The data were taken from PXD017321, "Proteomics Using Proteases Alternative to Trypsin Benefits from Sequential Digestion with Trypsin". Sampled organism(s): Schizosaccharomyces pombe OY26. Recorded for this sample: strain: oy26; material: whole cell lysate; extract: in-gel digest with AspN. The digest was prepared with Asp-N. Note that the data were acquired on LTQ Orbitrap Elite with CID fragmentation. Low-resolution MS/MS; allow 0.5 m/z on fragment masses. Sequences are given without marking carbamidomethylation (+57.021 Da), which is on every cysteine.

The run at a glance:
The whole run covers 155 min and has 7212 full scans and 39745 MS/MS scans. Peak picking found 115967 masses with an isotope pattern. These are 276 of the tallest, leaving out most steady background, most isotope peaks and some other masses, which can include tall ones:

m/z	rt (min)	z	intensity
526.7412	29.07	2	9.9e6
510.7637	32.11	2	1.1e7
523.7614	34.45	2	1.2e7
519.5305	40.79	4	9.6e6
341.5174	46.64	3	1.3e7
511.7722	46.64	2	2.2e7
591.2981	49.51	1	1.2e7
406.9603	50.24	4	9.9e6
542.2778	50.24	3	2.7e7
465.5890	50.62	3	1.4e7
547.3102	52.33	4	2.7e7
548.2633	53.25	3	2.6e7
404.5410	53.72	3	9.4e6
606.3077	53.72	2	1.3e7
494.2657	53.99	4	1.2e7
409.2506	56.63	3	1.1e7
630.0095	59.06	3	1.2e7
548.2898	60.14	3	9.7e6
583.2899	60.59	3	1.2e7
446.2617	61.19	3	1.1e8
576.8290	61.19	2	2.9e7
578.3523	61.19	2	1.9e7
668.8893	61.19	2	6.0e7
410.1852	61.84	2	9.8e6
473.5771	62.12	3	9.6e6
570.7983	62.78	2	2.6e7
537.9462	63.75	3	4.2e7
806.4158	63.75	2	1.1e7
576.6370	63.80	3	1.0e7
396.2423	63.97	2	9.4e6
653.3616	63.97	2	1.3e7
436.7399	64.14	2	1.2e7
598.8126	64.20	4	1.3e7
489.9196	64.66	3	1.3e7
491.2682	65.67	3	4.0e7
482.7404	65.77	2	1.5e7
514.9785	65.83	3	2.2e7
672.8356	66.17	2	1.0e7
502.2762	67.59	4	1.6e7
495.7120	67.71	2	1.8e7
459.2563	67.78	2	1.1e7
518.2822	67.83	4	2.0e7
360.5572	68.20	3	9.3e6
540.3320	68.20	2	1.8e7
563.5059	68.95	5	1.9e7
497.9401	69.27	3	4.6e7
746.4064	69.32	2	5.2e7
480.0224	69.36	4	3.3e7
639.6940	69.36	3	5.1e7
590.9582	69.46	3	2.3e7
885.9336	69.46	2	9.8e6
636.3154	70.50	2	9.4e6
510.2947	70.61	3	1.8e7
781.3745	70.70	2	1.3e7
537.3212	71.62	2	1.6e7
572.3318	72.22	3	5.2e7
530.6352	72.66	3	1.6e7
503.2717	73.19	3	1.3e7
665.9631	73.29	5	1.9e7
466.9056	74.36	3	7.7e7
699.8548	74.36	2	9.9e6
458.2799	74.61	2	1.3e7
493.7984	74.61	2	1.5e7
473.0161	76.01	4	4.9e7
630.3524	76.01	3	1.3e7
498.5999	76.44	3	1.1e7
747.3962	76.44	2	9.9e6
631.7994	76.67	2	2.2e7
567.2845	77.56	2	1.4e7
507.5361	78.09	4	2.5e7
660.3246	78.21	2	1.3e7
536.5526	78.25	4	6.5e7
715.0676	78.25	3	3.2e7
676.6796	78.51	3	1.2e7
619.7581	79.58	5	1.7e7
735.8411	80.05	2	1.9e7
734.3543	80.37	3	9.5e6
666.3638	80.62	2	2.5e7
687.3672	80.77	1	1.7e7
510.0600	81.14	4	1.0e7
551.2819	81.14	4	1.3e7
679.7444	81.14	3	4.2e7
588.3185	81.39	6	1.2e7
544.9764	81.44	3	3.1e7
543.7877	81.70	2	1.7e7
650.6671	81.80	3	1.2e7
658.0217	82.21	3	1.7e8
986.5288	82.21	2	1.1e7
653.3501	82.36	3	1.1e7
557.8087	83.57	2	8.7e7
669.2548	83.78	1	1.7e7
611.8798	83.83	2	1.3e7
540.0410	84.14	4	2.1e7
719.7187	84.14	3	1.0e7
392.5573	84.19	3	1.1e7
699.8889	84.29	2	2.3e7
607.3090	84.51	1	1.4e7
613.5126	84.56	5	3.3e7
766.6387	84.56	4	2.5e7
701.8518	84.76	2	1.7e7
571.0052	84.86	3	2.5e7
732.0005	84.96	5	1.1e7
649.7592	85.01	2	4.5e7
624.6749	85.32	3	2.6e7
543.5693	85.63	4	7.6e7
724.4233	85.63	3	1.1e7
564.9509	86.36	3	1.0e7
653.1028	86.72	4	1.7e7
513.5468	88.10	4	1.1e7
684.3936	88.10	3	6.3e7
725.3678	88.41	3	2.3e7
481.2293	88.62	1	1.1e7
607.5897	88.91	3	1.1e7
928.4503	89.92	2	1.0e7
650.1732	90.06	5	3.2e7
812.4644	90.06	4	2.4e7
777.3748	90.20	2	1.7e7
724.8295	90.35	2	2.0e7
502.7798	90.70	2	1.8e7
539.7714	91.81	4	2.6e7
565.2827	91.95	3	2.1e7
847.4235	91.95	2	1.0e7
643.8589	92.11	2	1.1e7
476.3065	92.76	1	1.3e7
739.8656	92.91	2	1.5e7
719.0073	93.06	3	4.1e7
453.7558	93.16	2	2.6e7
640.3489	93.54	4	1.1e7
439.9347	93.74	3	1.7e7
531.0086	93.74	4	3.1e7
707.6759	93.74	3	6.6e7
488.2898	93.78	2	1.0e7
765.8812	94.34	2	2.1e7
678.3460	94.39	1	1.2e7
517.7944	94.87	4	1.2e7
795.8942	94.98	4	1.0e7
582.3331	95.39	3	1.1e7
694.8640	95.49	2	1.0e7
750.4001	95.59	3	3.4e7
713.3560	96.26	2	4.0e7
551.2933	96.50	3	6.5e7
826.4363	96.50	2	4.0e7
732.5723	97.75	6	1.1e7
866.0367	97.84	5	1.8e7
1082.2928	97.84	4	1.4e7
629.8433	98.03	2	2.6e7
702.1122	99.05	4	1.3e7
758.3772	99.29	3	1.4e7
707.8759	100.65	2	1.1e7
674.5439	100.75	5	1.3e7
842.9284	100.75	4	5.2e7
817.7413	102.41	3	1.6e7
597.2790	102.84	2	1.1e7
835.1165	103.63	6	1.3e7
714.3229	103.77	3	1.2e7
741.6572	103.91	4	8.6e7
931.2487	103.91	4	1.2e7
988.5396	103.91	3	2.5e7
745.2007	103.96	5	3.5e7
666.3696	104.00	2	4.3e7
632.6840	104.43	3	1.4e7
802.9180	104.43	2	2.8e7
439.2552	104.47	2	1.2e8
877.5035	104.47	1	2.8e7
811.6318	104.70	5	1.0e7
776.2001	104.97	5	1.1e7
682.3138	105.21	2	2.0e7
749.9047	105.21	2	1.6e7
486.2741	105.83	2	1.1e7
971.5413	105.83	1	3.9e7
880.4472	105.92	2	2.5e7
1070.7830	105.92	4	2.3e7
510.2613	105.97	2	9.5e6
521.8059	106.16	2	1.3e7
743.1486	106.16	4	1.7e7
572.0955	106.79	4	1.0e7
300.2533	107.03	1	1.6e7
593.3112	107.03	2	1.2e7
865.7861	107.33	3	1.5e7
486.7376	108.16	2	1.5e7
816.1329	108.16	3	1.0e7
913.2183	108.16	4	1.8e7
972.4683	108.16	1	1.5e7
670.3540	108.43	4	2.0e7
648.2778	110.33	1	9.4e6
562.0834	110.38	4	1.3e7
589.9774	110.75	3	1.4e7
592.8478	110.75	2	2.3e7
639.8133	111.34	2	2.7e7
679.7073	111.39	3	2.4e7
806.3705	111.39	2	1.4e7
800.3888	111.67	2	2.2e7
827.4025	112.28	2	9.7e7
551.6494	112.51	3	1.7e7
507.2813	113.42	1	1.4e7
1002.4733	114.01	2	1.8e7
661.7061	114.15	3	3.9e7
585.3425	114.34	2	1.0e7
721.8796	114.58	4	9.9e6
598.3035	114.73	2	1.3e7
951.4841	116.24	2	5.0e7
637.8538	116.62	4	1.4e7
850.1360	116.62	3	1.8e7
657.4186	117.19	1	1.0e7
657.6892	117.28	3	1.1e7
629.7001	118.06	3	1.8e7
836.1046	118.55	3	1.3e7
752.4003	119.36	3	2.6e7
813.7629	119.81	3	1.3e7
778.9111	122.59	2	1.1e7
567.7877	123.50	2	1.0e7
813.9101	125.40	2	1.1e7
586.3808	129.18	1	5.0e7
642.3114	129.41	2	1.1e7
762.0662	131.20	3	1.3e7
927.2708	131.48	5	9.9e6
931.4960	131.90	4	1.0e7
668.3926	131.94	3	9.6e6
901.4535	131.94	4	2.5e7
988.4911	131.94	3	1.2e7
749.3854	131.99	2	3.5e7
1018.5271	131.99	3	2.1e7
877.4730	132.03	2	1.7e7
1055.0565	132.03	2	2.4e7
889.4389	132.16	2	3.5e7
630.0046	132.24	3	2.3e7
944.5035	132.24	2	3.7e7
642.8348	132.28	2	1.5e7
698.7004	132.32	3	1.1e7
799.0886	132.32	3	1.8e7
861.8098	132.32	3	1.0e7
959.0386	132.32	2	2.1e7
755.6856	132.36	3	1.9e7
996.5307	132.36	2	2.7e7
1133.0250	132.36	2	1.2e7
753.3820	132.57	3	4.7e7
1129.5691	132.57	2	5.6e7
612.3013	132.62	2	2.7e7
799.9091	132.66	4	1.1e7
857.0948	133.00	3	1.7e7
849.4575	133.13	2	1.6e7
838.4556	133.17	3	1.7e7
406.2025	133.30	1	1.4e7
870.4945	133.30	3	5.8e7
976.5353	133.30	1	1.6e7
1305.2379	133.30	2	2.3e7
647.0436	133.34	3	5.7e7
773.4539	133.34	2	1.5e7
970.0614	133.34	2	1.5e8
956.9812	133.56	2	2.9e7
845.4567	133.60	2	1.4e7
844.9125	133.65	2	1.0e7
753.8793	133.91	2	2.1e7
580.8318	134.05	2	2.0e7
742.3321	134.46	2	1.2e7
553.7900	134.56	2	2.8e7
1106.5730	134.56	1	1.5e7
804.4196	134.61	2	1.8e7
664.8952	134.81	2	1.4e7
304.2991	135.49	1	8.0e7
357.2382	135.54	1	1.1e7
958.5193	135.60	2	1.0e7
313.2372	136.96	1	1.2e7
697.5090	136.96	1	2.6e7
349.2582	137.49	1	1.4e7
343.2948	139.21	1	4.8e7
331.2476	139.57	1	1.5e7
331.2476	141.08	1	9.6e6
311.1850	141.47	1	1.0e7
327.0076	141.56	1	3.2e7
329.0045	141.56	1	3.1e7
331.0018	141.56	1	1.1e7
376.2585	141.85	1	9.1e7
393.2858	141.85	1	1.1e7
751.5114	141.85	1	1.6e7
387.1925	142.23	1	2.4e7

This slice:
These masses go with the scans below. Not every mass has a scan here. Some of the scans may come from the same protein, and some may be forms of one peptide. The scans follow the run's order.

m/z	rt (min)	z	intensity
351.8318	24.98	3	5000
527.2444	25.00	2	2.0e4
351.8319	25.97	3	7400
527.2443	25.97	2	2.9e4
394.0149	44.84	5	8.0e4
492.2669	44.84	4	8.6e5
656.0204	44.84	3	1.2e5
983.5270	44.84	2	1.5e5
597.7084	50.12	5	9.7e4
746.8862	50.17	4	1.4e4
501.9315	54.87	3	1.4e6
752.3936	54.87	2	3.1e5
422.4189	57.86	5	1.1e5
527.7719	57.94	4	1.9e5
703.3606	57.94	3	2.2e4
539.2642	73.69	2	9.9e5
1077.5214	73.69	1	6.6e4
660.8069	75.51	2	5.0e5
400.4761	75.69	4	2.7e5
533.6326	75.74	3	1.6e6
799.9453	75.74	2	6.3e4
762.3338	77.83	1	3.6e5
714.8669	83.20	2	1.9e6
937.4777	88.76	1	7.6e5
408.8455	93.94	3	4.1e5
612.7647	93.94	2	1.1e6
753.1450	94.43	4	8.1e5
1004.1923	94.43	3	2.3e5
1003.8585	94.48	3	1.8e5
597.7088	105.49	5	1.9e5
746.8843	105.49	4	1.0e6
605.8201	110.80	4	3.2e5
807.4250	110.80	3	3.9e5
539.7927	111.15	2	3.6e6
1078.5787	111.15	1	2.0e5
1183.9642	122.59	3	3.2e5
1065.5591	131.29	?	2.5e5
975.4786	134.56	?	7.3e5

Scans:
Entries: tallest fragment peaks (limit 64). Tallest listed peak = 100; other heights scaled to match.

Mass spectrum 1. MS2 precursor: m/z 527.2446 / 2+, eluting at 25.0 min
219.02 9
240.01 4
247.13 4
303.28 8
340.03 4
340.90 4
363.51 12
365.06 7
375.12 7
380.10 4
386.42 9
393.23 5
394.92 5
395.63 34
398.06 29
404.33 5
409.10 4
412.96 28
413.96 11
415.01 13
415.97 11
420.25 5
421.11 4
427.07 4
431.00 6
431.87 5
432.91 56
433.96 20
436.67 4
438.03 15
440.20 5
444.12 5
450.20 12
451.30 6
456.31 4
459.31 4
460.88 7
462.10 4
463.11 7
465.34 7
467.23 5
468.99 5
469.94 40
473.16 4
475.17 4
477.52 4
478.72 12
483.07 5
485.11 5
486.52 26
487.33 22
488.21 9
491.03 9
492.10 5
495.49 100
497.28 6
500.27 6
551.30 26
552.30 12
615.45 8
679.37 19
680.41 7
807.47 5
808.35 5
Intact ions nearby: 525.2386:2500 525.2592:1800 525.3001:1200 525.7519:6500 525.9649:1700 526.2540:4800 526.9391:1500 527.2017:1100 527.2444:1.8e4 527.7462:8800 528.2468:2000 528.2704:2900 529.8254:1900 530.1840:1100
Peak assignments: 303.28 = y2 +QR, 450.20 = y3 +M(+15.99), 551.30 = y4 +T, 679.37 = y5 +K, 807.47 = y6 +Q, 469.94 = y7^2+ +M, 247.13 = b2 +DM, 375.12 = b3 +Q, 219.02 = a2, 552.30 = y4 M+1, 680.41 = y5 M+1
Peptide matches:
1. DMQKTM(+15.99)QR (confidence 99%)
Protein: Probable succinate dehydrogenase [ubiquinone] flavoprotein subunit, mitochondrial (sdh1, Q9UTJ7)

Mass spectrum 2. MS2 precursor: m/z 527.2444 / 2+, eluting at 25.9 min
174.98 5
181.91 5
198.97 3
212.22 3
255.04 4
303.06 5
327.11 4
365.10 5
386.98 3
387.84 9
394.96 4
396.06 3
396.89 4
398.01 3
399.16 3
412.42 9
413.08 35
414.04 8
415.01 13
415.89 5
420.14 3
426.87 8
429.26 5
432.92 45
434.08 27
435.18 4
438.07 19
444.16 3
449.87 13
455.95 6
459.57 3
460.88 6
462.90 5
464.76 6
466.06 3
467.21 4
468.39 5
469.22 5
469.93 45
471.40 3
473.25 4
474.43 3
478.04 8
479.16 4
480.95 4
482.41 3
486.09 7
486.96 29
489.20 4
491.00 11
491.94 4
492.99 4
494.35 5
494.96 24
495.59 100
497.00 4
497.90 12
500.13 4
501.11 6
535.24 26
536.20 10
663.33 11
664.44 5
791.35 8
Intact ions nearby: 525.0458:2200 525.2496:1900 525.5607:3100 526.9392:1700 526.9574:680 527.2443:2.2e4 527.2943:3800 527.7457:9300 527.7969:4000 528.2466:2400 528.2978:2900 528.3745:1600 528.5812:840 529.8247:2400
Peak assignments: 174.98 = y1 +R, 303.06 = y2 +Q, 535.24 = y4 +TM, 663.33 = y5 +K, 791.35 = y6 +Q, 469.93 = y7^2+ +M(+15.99), 501.11 = b4-H2O, 536.20 = y4 M+1, 664.44 = y5 M+1
Peptide matches:
1. DM(+15.99)QKTMQR (confidence 99%)
Protein: Probable succinate dehydrogenase [ubiquinone] flavoprotein subunit, mitochondrial (sdh1, Q9UTJ7)

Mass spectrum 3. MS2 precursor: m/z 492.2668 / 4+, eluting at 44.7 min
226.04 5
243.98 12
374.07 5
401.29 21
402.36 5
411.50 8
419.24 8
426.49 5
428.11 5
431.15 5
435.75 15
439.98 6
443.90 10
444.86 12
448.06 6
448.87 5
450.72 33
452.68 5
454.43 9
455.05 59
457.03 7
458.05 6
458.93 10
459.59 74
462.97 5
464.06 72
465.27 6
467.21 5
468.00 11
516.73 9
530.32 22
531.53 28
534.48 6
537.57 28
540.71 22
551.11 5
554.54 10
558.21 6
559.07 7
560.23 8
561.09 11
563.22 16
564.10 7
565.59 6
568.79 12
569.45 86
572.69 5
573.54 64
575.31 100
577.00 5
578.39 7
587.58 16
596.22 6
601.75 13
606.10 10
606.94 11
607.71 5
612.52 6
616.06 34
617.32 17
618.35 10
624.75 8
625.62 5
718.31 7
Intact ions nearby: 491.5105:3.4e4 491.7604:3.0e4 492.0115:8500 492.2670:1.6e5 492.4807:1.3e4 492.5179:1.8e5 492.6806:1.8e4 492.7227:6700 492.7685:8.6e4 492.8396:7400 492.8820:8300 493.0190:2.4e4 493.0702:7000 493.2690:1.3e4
Peak assignments: 401.29 = y3 +IRL, 530.32 = y4 +E, 617.32 = y5 +S, 540.71 = y9^2+, 569.45 = y10^2+ +G, 537.57 = y14^3+, 575.31 = y15^3+ +I, 243.98 = b2 +DQ, 443.90 = b8^2+, 450.72 = b12^3+, 226.04 = b2-H2O, 616.06 = b11-H2O^2+, 402.36 = y3 M+1
Peptide matches:
1. DQIRTSQGPKHTSEIRL (confidence 99%)
Protein: Probable succinate dehydrogenase [ubiquinone] flavoprotein subunit, mitochondrial (sdh1, Q9UTJ7)

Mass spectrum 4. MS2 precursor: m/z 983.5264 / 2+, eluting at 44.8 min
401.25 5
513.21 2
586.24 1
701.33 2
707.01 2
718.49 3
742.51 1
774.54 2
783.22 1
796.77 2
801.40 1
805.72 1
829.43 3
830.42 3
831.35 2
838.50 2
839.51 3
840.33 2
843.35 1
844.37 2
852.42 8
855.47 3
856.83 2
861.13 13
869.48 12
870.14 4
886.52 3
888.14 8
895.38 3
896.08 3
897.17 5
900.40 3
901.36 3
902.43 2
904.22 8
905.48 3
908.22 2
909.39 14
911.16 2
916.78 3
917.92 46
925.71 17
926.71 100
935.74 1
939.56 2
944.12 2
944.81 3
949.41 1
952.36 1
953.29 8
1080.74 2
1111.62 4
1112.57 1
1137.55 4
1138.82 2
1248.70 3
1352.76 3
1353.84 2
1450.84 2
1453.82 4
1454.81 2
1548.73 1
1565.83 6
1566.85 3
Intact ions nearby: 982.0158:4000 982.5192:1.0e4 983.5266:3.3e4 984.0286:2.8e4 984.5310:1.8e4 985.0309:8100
Peak assignments: 401.25 = y3 +IRL, 718.49 = y6 +TSE, 855.47 = y7 +H, 1137.55 = y10 +GPK, 1352.76 = y12 +SQ, 1453.82 = y13 +T, 829.43 = b7, 886.52 = b8 +G, 1111.62 = b10 +PK, 1565.83 = b14, 917.92 = b16^2+ +IR, 869.48 = b8-NH3, 1112.57 = b10 M+1, 1353.84 = y12 M+1, 1454.81 = y13 M+1, 1566.85 = b14 M+1
Peptide matches:
1. DQIRTSQGPKHTSEIRL (confidence 99%)
Protein: Probable succinate dehydrogenase [ubiquinone] flavoprotein subunit, mitochondrial (sdh1, Q9UTJ7)

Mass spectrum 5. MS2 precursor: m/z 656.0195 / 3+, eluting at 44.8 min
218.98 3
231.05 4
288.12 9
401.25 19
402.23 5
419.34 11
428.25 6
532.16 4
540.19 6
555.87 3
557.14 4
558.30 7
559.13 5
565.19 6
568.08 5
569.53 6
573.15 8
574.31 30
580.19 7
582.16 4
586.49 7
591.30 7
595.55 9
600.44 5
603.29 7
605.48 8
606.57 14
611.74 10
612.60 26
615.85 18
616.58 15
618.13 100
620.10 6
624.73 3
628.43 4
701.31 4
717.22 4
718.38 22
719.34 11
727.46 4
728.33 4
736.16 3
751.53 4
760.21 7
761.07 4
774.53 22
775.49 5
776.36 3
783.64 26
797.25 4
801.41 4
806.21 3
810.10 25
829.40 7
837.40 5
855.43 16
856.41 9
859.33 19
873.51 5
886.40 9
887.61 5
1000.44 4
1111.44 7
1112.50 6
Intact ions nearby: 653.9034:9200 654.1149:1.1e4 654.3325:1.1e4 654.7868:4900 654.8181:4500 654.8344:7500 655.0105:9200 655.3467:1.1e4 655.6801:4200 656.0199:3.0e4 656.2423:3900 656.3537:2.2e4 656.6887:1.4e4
Same neutral mass as scan 4, at another charge and at about the same time. The peaks in common include that scan's b7, b8, y3, y6 and y7.
Peak assignments: 288.12 = y2 +RL, 401.25 = y3 +I, 718.38 = y6 +TSE, 855.43 = y7 +H, 428.25 = y7^2+, 727.46 = y13^2+, 618.13 = y16^3+ +QIR, 829.40 = b7, 886.40 = b8 +G, 783.64 = b14^2+, 612.60 = b16^3+ +IR, 837.40 = y7-H2O, 615.85 = b11-H2O^2+, 774.53 = b14-H2O^2+, 801.41 = a7, 402.23 = y3 M+1, 719.34 = y6 M+1, 856.41 = y7 M+1
Peptide matches:
1. DQIRTSQGPKHTSEIRL (confidence 99%)
Protein: Probable succinate dehydrogenase [ubiquinone] flavoprotein subunit, mitochondrial (sdh1, Q9UTJ7)

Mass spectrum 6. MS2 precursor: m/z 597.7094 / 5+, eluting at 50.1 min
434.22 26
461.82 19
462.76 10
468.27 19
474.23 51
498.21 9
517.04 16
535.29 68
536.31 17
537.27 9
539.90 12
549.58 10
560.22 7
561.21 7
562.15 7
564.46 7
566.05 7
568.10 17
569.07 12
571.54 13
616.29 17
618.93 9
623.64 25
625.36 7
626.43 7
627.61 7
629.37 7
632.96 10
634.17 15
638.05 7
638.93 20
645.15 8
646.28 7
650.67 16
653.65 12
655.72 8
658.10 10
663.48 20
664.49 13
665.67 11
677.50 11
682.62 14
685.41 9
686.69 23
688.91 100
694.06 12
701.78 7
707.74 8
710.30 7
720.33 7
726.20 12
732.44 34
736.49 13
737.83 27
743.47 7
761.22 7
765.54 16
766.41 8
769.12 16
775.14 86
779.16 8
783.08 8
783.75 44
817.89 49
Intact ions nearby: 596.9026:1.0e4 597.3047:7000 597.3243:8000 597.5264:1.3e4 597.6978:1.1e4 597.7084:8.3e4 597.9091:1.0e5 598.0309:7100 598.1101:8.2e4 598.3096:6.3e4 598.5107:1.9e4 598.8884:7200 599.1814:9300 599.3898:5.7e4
Peak assignments: 434.22 = y3 +MQR, 535.29 = y4 +T, 663.48 = y5 +K, 775.14 = y12^2+, 783.75 = b14^2+, 732.44 = b19^3+, 536.31 = y4 M+1
Peptide matches:
1. DQIRTSQGPKHTSEIRLDMQKTMQR (confidence 90%)
Protein: Probable succinate dehydrogenase [ubiquinone] flavoprotein subunit, mitochondrial (sdh1, Q9UTJ7)

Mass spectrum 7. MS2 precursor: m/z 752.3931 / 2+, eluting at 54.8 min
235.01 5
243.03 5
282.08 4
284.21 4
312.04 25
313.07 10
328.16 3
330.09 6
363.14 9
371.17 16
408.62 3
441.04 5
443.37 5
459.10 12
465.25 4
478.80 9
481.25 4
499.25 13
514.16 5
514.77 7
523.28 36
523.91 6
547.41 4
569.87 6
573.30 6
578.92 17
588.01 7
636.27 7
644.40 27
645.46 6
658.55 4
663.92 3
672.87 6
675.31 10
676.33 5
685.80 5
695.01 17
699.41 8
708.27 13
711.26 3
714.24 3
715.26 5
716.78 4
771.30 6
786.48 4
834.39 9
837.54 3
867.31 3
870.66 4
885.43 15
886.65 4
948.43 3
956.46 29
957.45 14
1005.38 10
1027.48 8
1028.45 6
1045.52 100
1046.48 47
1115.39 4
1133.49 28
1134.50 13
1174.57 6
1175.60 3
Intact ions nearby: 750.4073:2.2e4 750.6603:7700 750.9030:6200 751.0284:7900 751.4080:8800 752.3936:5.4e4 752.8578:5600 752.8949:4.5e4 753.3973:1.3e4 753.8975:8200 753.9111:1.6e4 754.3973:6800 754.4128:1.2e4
Peak assignments: 371.17 = y4, 499.25 = y5 +K, 636.27 = y6 +H, 834.39 = y8 +TP, 948.43 = y9 +N, 1045.52 = y10 +P, 523.28 = y10^2+, 1174.57 = y11 +E, 644.40 = y12^2+ +L, 695.01 = y13^2+ +T, 330.09 = b3 +DTL, 459.10 = b4 +E, 771.30 = b7 +PNT, 1005.38 = b9 +PH, 1133.49 = b10 +K, 481.25 = y5-H2O, 1027.48 = y10-H2O, 578.92 = y11-H2O^2+, 312.04 = b3-H2O, 441.04 = b4-H2O, 1115.39 = b10-H2O, 1046.48 = y10 M+1, 1134.50 = b10 M+1, 1175.60 = y11 M+1
Peptide matches:
1. DTLEPNTPHKPLAA (confidence 99%)
Protein: Probable succinate dehydrogenase [ubiquinone] flavoprotein subunit, mitochondrial (sdh1, Q9UTJ7)

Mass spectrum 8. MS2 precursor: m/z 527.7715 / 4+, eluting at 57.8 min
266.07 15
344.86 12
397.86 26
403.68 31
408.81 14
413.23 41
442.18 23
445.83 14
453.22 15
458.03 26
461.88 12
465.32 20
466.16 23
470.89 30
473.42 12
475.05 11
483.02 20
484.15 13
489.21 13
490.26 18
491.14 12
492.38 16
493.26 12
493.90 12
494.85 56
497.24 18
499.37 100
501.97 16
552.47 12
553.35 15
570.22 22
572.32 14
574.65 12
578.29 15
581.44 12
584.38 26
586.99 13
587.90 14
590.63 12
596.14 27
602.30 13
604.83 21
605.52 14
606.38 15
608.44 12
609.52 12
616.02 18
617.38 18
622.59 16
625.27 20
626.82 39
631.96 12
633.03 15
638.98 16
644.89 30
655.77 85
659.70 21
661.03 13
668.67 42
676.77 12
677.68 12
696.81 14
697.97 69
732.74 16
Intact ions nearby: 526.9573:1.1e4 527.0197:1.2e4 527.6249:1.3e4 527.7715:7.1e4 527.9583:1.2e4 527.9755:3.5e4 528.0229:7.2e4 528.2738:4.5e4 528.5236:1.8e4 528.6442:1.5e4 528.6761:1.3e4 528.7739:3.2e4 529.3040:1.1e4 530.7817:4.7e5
Peak assignments: 442.18 = y4, 570.22 = y5 +Q, 604.83 = y10^2+, 403.68 = y10^3+, 668.67 = y11^2+ +K, 676.77 = b11^2+, 626.82 = b10^2+ or y15^3+
Peptide matches:
1. DDKNWIKHTLTWQHKTG (confidence 99%)
Protein: Probable succinate dehydrogenase [ubiquinone] flavoprotein subunit, mitochondrial (sdh1, Q9UTJ7)

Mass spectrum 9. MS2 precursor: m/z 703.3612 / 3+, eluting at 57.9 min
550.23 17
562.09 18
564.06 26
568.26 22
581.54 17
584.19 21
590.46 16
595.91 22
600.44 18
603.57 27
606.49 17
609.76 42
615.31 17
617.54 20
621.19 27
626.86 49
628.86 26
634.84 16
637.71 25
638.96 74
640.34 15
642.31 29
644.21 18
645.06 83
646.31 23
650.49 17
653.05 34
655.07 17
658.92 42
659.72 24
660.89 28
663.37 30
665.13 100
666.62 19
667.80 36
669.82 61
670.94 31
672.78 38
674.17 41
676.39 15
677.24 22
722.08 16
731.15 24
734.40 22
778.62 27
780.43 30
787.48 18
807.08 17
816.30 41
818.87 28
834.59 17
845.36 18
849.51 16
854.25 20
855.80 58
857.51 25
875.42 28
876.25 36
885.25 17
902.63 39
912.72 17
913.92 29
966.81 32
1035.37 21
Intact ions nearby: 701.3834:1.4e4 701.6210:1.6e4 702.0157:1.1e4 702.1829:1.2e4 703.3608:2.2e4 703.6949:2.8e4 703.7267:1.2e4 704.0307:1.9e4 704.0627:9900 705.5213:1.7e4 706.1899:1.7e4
Peak assignments: 857.51 = y7, 875.42 = y14^2+, 665.13 = y16^3+ +DK, 902.63 = b14^2+, 966.81 = b15^2+ +K
Peptide matches:
1. DDKNWIKHTLTWQHKTG (confidence 90%)
Protein: Probable succinate dehydrogenase [ubiquinone] flavoprotein subunit, mitochondrial (sdh1, Q9UTJ7)

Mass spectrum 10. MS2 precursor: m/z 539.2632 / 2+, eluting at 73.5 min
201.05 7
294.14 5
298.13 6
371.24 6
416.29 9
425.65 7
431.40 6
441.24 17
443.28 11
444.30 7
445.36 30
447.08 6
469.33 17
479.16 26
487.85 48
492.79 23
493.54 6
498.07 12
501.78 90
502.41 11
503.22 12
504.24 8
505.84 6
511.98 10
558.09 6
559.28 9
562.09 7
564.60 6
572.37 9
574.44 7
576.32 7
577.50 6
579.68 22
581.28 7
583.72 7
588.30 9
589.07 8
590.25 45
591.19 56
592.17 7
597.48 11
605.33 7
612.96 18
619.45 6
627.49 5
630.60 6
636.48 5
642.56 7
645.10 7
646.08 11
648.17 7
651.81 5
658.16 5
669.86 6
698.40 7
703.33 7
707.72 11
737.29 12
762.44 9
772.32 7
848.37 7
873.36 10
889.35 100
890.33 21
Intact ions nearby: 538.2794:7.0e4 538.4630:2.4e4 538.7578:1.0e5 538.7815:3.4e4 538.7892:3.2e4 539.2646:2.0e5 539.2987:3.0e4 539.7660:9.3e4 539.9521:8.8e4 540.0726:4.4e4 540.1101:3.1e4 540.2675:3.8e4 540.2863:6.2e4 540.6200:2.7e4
Peak assignments: 762.44 = y7, 588.30 = b6, 703.33 = b7 +D, 889.35 = b8 +W, 445.36 = b8^2+, 501.78 = b9^2+ +L, 559.28 = y5-H2O, 298.13 = b3-H2O, 416.29 = a4, 890.33 = b8 M+1
Peptide matches:
1. DTVKGSDWLG (confidence 99%)
Protein: Probable succinate dehydrogenase [ubiquinone] flavoprotein subunit, mitochondrial (sdh1, Q9UTJ7)

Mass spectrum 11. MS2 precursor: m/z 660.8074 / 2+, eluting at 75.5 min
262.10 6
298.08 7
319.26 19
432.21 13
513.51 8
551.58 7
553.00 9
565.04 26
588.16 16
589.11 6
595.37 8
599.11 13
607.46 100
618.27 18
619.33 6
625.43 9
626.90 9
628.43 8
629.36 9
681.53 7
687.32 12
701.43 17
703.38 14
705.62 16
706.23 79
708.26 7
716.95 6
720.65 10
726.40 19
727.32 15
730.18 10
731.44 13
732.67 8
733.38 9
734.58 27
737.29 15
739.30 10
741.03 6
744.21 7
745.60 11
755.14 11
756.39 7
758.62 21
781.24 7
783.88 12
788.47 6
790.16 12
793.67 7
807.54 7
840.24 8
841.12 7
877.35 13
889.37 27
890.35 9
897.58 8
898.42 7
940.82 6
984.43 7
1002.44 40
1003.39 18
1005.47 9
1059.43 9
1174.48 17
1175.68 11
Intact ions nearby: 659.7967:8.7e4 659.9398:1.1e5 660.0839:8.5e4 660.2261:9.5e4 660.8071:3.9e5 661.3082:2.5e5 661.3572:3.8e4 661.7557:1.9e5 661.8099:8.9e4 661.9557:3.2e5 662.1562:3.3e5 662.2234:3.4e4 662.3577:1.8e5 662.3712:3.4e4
Against scan 10, this peptide measures about 243.09 Da heavier. Recurring here: that scan's b7 and b8. Shifted by that mass: that scan's y7 to 1005.47 (y9 here).
Peak assignments: 262.10 = y2 +DQ, 432.21 = y4 +LG, 618.27 = y5 +W, 733.38 = y6 +D, 877.35 = y8 +GS, 1005.47 = y9 +K, 553.00 = y10^2+ +V, 703.38 = b7, 889.37 = b8 +W, 1002.44 = b9 +L, 1059.43 = b10 +G, 1174.48 = b11 +D, 298.08 = b3-H2O, 984.43 = b9-H2O, 619.33 = y5 M+1, 890.35 = b8 M+1, 1003.39 = b9 M+1, 1175.68 = b11 M+1
Peptide matches:
1. DTVKGSDWLGDQ (confidence 99%)
Protein: Probable succinate dehydrogenase [ubiquinone] flavoprotein subunit, mitochondrial (sdh1, Q9UTJ7)

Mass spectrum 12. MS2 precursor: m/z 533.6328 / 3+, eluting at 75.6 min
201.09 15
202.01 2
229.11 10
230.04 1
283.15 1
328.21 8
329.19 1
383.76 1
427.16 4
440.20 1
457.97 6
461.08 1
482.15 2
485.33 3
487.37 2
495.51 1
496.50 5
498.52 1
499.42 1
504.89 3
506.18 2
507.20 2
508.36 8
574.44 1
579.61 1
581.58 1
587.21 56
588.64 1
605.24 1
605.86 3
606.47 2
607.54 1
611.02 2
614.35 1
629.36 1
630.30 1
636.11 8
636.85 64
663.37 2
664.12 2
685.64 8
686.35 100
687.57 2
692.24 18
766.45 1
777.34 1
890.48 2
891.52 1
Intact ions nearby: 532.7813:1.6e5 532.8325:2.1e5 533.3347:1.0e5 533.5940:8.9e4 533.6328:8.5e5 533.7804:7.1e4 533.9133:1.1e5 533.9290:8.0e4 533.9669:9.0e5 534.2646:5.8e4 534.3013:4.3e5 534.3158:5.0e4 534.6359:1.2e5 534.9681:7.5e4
Peak assignments: 587.21 = y10^2+, 636.85 = y11^2+ +V, 686.35 = y12^2+ +V, 457.97 = y12^3+, 229.11 = b2 +DI, 328.21 = b3 +V, 427.16 = b4 +V, 201.09 = a2
Peptide matches:
1. DIVVFGRACALHIK (confidence 90%)
Protein: Probable succinate dehydrogenase [ubiquinone] flavoprotein subunit, mitochondrial (sdh1, Q9UTJ7)

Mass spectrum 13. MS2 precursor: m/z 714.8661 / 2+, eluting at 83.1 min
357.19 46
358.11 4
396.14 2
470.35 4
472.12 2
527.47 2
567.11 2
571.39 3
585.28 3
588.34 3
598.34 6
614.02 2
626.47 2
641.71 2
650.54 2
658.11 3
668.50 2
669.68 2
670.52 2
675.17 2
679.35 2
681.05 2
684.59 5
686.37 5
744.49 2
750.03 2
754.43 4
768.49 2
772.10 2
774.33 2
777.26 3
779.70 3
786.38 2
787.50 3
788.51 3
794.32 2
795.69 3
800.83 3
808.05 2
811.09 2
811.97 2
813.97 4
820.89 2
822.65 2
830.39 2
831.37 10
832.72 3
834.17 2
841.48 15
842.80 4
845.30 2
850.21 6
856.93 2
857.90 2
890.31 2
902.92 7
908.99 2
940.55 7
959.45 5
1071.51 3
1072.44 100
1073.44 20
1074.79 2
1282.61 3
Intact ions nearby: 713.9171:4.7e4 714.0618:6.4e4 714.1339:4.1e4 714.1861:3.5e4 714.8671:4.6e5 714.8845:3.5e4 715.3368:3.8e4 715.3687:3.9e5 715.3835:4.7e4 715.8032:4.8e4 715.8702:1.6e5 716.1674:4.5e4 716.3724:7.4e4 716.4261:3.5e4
Peak assignments: 357.19 = y3 +PLQ, 470.35 = y4 +L, 598.34 = y6 +AG, 754.43 = y7 +R, 841.48 = y8 +S, 940.55 = y9 +V, 1071.51 = y10 +M, 358.11 = b4, 588.34 = b6 +MV, 831.37 = b8 +SR, 959.45 = b10 +AG, 1072.44 = b11 +L, 1282.61 = b13 +PL, 1073.44 = b11 M+1
Peptide matches:
1. DGNAMVSRAGLPLQ (confidence 99%)
Protein: Probable succinate dehydrogenase [ubiquinone] flavoprotein subunit, mitochondrial (sdh1, Q9UTJ7)

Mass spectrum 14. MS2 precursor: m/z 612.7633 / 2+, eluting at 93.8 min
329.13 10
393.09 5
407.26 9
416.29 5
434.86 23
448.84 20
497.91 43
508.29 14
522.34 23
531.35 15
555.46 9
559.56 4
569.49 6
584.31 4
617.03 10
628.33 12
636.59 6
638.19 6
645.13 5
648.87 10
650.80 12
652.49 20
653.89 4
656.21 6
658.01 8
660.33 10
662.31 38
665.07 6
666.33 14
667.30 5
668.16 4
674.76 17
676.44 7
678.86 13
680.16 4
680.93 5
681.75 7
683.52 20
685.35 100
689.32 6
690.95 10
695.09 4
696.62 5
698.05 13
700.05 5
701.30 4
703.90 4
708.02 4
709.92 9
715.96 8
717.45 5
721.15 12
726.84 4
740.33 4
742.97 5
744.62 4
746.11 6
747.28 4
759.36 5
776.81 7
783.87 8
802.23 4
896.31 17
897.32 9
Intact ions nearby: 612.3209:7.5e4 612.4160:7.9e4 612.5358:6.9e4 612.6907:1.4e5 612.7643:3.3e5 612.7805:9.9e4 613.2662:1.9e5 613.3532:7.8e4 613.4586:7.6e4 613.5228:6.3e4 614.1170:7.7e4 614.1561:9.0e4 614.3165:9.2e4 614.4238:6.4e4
Peak assignments: 329.13 = y2 +FY, 652.49 = y4 +WH, 497.91 = y6^2+ +WR, 555.46 = y7^2+ +D, 759.36 = b5, 896.31 = b6 +H, 448.84 = b6^2+, 897.32 = b6 M+1
Peptide matches:
1. DDWRWHFY (confidence 99%)
Protein: Probable succinate dehydrogenase [ubiquinone] flavoprotein subunit, mitochondrial (sdh1, Q9UTJ7)

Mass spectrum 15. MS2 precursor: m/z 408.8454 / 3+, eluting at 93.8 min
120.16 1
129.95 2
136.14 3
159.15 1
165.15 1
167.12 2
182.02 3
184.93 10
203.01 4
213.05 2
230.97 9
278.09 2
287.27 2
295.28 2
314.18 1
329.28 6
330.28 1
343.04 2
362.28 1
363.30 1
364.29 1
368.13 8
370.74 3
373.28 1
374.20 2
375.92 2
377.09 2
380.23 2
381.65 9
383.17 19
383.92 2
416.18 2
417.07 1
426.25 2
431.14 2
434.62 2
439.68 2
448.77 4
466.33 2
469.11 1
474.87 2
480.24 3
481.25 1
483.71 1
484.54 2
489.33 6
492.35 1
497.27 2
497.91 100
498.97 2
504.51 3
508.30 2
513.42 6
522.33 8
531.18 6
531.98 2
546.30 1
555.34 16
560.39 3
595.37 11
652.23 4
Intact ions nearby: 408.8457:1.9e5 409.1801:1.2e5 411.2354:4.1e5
Same neutral mass as scan 14, at another charge and at about the same time. Recurring here: scan 14's b6^2+, y2, y4, y6^2+ and y7^2+.
Peak assignments: 182.02 = y1 +Y, 329.28 = y2 +F, 652.23 = y4 +WH, 497.91 = y6^2+ +WR, 555.34 = y7^2+ +D, 230.97 = b2 +DD, 448.77 = b6^2+, 522.33 = b7^2+ +F, 213.05 = b2-H2O, 203.01 = a2, 136.14 = immonium Y
Peptide matches:
1. DDWRWHFY (confidence 99%)
Protein: Probable succinate dehydrogenase [ubiquinone] flavoprotein subunit, mitochondrial (sdh1, Q9UTJ7)

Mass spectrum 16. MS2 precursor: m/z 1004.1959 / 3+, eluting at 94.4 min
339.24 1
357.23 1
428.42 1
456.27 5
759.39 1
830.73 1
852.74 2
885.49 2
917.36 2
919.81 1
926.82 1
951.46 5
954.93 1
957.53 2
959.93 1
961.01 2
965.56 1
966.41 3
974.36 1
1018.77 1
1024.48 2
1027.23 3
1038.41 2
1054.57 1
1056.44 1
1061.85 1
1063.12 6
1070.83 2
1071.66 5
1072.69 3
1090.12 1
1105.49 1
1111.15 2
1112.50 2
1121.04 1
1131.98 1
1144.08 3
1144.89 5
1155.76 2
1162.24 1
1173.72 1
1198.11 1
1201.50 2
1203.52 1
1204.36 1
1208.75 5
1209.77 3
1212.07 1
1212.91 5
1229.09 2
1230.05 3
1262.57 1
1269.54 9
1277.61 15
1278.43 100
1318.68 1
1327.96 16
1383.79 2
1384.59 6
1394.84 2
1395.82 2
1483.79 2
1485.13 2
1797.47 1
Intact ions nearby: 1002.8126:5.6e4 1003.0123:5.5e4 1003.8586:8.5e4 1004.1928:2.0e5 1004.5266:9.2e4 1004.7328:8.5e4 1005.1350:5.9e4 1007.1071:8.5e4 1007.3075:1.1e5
Peak assignments: 1071.66 = y11, 1208.75 = y12 +H, 1394.84 = y14 +SV, 1144.08 = y23^2+, 1277.61 = y26^2+ +PGL, 456.27 = b4, 1269.54 = y26-NH3^2+, 1072.69 = y11 M+1, 1395.82 = y14 M+1
Peptide matches:
1. DKIVPGLYAAGEAACVSVHGGNRLGANSLL via the M+1 peak (confidence 85%)
Protein: Probable succinate dehydrogenase [ubiquinone] flavoprotein subunit, mitochondrial (sdh1, Q9UTJ7)

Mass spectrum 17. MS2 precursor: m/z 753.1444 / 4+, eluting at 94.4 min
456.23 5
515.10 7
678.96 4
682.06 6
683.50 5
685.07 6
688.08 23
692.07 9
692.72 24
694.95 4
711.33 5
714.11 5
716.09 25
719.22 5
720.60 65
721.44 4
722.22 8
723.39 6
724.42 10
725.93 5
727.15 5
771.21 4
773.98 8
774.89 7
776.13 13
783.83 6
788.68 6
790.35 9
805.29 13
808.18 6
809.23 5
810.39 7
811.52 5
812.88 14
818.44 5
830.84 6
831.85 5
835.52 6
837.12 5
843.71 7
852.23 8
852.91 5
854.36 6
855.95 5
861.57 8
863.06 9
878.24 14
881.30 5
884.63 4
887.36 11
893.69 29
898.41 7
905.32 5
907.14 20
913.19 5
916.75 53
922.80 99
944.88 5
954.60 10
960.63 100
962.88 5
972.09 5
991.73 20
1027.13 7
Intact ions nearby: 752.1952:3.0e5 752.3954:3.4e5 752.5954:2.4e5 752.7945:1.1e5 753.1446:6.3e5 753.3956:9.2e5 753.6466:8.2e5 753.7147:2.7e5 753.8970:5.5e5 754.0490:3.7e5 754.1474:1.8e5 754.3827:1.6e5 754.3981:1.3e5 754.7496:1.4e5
Peak assignments: 863.06 = y17^2+, 991.73 = y20^2+ +GEA, 456.23 = b4, 812.88 = b24^3+, 893.69 = b27^3+ +GAN, 960.63 = b29^3+ +SL, 922.80 = b28^3+ or y28^3+
Peptide matches:
1. DKIVPGLYAAGEAACVSVHGGNRLGANSLL (confidence 99%)
Protein: Probable succinate dehydrogenase [ubiquinone] flavoprotein subunit, mitochondrial (sdh1, Q9UTJ7)

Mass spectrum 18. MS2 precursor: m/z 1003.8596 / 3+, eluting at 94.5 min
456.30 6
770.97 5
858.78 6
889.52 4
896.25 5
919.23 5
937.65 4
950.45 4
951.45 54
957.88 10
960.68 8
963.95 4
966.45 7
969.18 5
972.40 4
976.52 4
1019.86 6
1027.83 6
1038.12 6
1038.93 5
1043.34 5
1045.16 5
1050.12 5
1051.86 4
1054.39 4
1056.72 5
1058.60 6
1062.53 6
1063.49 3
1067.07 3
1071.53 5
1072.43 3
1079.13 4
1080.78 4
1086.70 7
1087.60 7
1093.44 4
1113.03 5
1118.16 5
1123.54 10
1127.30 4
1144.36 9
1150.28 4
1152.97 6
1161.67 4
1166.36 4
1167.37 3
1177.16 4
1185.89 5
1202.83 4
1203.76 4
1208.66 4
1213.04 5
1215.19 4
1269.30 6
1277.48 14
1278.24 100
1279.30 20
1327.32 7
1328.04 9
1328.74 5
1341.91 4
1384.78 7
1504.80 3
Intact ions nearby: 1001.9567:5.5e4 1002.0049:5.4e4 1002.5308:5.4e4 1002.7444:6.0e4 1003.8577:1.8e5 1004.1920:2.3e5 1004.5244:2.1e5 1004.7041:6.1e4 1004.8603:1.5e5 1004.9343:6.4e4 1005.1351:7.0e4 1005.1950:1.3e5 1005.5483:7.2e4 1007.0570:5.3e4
Peak assignments: 1144.36 = y23^2+, 957.88 = y9 or b9
Peptide matches:
1. DKIVPGLYAAGEAACVSVHGGNRLGANSLL (confidence 90%)
Protein: Probable succinate dehydrogenase [ubiquinone] flavoprotein subunit, mitochondrial (sdh1, Q9UTJ7)

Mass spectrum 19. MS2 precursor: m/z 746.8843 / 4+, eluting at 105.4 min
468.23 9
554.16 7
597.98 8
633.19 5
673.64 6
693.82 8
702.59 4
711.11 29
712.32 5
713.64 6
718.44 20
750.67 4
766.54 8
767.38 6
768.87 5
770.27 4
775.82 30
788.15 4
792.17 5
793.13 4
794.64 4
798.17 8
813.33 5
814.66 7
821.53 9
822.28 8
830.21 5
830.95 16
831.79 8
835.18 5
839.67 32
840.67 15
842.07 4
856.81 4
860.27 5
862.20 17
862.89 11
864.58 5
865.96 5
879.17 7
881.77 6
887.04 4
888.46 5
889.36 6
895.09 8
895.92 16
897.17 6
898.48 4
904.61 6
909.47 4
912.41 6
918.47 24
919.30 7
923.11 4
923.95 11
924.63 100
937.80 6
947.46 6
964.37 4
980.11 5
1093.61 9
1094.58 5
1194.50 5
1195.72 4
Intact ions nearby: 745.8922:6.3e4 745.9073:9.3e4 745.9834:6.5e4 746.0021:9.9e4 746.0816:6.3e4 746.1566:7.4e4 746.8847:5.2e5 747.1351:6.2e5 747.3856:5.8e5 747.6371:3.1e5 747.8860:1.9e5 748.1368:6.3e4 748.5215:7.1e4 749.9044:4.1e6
Peak assignments: 468.23 = y4, 909.47 = y8, 711.11 = y13^2+, 775.82 = y14^2+ +E, 839.67 = y15^2+ +Q, 895.92 = y16^2+ +L, 862.20 = y22^3+, 895.09 = y23^3+ +V, 964.37 = b8, 1093.61 = b9 +E, 1194.50 = b10 +T, 718.44 = b12^2+ +LQ, 821.53 = y7-NH3, 597.98 = b10^2+ or y16^3+, 924.63 = y24^3+ or b16^2+, 1094.58 = b9 M+1
Peptide matches:
1. DVSVFRMEETLQEGVKNIARVDGTYK (confidence 99%)
Protein: Probable succinate dehydrogenase [ubiquinone] flavoprotein subunit, mitochondrial (sdh1, Q9UTJ7)

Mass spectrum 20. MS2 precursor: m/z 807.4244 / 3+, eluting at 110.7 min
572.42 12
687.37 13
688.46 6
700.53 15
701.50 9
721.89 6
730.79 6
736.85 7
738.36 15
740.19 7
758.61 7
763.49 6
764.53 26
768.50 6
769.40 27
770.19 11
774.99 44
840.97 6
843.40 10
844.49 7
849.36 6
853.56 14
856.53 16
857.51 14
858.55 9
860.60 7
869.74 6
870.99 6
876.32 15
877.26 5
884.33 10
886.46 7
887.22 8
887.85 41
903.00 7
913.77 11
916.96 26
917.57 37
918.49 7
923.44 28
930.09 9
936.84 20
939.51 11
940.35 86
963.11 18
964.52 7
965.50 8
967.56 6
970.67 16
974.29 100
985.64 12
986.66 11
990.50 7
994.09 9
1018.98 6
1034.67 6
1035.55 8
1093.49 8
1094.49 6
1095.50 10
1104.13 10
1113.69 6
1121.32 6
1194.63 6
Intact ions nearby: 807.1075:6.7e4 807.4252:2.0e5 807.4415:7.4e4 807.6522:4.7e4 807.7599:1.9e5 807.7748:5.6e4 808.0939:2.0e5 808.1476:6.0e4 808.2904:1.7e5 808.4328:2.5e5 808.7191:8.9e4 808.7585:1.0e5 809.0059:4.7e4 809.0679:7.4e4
Against scan 19, this peptide measures about 564.26 Da lighter. The peaks in common include scan 19's b8, b9 and b10.
Peak assignments: 572.42 = y5, 700.53 = y6 +K, 856.53 = y8 +GV, 985.64 = y9 +E, 1113.69 = y10 +Q, 769.40 = y20^3+, 964.52 = b8, 1093.49 = b9 +E, 1194.63 = b10 +T, 967.56 = y9-H2O, 1094.49 = b9 M+1
Peptide matches:
1. DVSVFRMEETLQEGVKNIARV (confidence 90%)
Protein: Probable succinate dehydrogenase [ubiquinone] flavoprotein subunit, mitochondrial (sdh1, Q9UTJ7)

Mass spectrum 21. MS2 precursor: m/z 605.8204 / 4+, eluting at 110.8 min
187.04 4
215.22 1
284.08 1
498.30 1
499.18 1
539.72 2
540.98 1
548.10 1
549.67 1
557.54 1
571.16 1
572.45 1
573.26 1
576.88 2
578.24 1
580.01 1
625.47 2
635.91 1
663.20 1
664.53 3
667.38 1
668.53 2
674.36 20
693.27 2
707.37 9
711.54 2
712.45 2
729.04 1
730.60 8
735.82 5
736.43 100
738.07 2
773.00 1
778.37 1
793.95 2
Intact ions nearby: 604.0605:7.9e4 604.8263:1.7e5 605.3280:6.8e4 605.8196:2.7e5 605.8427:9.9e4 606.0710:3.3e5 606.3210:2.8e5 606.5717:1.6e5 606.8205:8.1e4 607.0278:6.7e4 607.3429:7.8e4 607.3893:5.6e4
Peak assignments: 664.53 = y12^2+, 674.36 = y17^3+, 707.37 = y18^3+ +V, 736.43 = y19^3+ +S, 187.04 = a2
Peptide matches:
1. DVSVFRMEETLQEGVKNIARV (confidence 90%)
Protein: Probable succinate dehydrogenase [ubiquinone] flavoprotein subunit, mitochondrial (sdh1, Q9UTJ7)

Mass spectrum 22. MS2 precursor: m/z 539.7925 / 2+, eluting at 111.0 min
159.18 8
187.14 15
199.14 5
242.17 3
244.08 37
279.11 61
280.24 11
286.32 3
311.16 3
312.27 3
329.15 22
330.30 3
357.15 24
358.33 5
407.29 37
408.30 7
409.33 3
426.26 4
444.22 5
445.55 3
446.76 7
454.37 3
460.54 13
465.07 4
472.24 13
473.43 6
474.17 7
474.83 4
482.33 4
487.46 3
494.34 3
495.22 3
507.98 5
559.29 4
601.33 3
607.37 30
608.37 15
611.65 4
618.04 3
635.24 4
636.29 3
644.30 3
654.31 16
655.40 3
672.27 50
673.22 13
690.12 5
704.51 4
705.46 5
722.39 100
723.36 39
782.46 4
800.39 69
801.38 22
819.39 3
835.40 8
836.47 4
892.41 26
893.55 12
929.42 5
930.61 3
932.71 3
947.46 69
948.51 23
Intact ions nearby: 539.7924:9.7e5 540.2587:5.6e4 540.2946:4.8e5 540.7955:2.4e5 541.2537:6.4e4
Peak assignments: 279.11 = y2 +FL, 407.29 = y3 +K, 607.37 = y5 +SL, 722.39 = y6 +D, 835.40 = y7 +L, 892.41 = y8 +G, 446.76 = y8^2+, 482.33 = y9^2+ +A, 187.14 = b2 +DA, 244.08 = b3 +G, 357.15 = b4 +L, 472.24 = b5 +D, 559.29 = b6 +S, 672.27 = b7 +L, 800.39 = b8 +K, 947.46 = b9 +F, 654.31 = b7-H2O, 782.46 = b8-H2O, 929.42 = b9-H2O, 329.15 = a4, 444.22 = a5, 644.30 = a7, 358.33 = b4 M+1, 408.30 = y3 M+1, 608.37 = y5 M+1, 655.40 = b7-H2O M+1, 673.22 = b7 M+1, 723.36 = y6 M+1, 801.38 = b8 M+1, 836.47 = y7 M+1, 893.55 = y8 M+1, 930.61 = b9-H2O M+1, 948.51 = b9 M+1
Peptide matches:
1. DAGLDSLKFL (confidence 99%)
Protein: Probable succinate dehydrogenase [ubiquinone] flavoprotein subunit, mitochondrial (sdh1, Q9UTJ7)

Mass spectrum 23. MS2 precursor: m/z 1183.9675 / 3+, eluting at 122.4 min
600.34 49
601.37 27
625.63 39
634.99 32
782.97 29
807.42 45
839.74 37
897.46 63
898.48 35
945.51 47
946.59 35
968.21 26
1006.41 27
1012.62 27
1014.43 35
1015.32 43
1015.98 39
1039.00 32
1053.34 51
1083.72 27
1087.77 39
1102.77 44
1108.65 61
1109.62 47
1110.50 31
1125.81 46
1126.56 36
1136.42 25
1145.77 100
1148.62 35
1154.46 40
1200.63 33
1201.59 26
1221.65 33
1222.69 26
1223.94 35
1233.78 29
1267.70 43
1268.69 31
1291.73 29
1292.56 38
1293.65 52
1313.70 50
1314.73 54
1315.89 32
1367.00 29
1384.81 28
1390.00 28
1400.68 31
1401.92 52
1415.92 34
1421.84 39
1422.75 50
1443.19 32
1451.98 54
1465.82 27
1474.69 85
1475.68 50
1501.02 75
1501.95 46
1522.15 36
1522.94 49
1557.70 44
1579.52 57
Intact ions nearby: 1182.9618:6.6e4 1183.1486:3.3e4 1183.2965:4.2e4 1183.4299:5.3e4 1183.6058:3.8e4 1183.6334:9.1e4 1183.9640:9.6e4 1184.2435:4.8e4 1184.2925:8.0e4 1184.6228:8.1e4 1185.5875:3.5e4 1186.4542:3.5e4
Peak assignments: 1367.00 = y26^2+, 1154.46 = b9, 1267.70 = b10 +L, 782.97 = b13^2+ +PAE, 1102.77 = b18^2+, 1292.56 = b22^2+, 1400.68 = b24^2+ +SE, 968.21 = b25^3+ +T, 1522.15 = b27^2+ +AA, 1125.81 = b30^3+ +IFA, 1136.42 = b9-H2O, 1268.69 = b10 M+1
Peptide matches:
1. DHCYLQLSHLPAEILKERLPGISETAAIFAGV via the M+1 peak (confidence 90%)
Protein: Probable succinate dehydrogenase [ubiquinone] flavoprotein subunit, mitochondrial (sdh1, Q9UTJ7)

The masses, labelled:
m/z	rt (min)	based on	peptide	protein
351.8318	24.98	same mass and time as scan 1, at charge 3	DMQKTM(+15.99)QR	sdh1
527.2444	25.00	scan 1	DMQKTM(+15.99)QR	sdh1
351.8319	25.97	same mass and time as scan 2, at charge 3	DM(+15.99)QKTMQR	sdh1
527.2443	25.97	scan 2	DM(+15.99)QKTMQR	sdh1
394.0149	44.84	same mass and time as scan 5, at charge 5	DQIRTSQGPKHTSEIRL	sdh1
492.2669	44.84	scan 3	DQIRTSQGPKHTSEIRL	sdh1
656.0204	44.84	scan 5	DQIRTSQGPKHTSEIRL	sdh1
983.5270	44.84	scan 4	DQIRTSQGPKHTSEIRL	sdh1
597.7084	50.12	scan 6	DQIRTSQGPKHTSEIRLDMQKTMQR	sdh1
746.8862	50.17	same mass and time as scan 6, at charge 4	DQIRTSQGPKHTSEIRLDMQKTMQR	sdh1
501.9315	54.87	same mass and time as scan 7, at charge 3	DTLEPNTPHKPLAA	sdh1
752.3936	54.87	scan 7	DTLEPNTPHKPLAA	sdh1
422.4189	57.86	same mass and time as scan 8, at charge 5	DDKNWIKHTLTWQHKTG	sdh1
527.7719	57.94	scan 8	DDKNWIKHTLTWQHKTG	sdh1
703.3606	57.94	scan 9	DDKNWIKHTLTWQHKTG	sdh1
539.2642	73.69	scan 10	DTVKGSDWLG	sdh1
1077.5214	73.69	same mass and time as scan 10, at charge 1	DTVKGSDWLG	sdh1
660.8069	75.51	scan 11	DTVKGSDWLGDQ	sdh1
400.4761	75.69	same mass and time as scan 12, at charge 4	DIVVFGRACALHIK	sdh1
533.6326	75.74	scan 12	DIVVFGRACALHIK	sdh1
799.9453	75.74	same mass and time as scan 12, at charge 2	DIVVFGRACALHIK	sdh1
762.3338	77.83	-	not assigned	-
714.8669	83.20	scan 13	DGNAMVSRAGLPLQ	sdh1
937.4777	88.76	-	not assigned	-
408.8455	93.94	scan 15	DDWRWHFY	sdh1
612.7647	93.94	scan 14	DDWRWHFY	sdh1
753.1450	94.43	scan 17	DKIVPGLYAAGEAACVSVHGGNRLGANSLL	sdh1
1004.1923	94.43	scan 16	DKIVPGLYAAGEAACVSVHGGNRLGANSLL via the M+1 peak	sdh1
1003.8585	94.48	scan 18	DKIVPGLYAAGEAACVSVHGGNRLGANSLL	sdh1
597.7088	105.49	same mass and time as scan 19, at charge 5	DVSVFRMEETLQEGVKNIARVDGTYK	sdh1
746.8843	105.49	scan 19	DVSVFRMEETLQEGVKNIARVDGTYK	sdh1
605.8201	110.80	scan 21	DVSVFRMEETLQEGVKNIARV	sdh1
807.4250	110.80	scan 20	DVSVFRMEETLQEGVKNIARV	sdh1
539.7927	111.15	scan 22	DAGLDSLKFL	sdh1
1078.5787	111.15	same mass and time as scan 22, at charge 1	DAGLDSLKFL	sdh1
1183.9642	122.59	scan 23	DHCYLQLSHLPAEILKERLPGISETAAIFAGV via the M+1 peak	sdh1
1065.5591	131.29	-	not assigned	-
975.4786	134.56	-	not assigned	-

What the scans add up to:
- Scans 1, 2, 3, 4, 5, 6, 7, 8, 9, 10, 11, 12, 13, 14, 15, 16, 17, 18, 19, 20, 21, 22 and 23: 15 peptides of Probable succinate dehydrogenase [ubiquinone] flavoprotein subunit, mitochondrial (sdh1, Q9UTJ7). These scans cover residues 110-129, 268-281, 355-386, 423-541 and 595-611 of its 641 residues.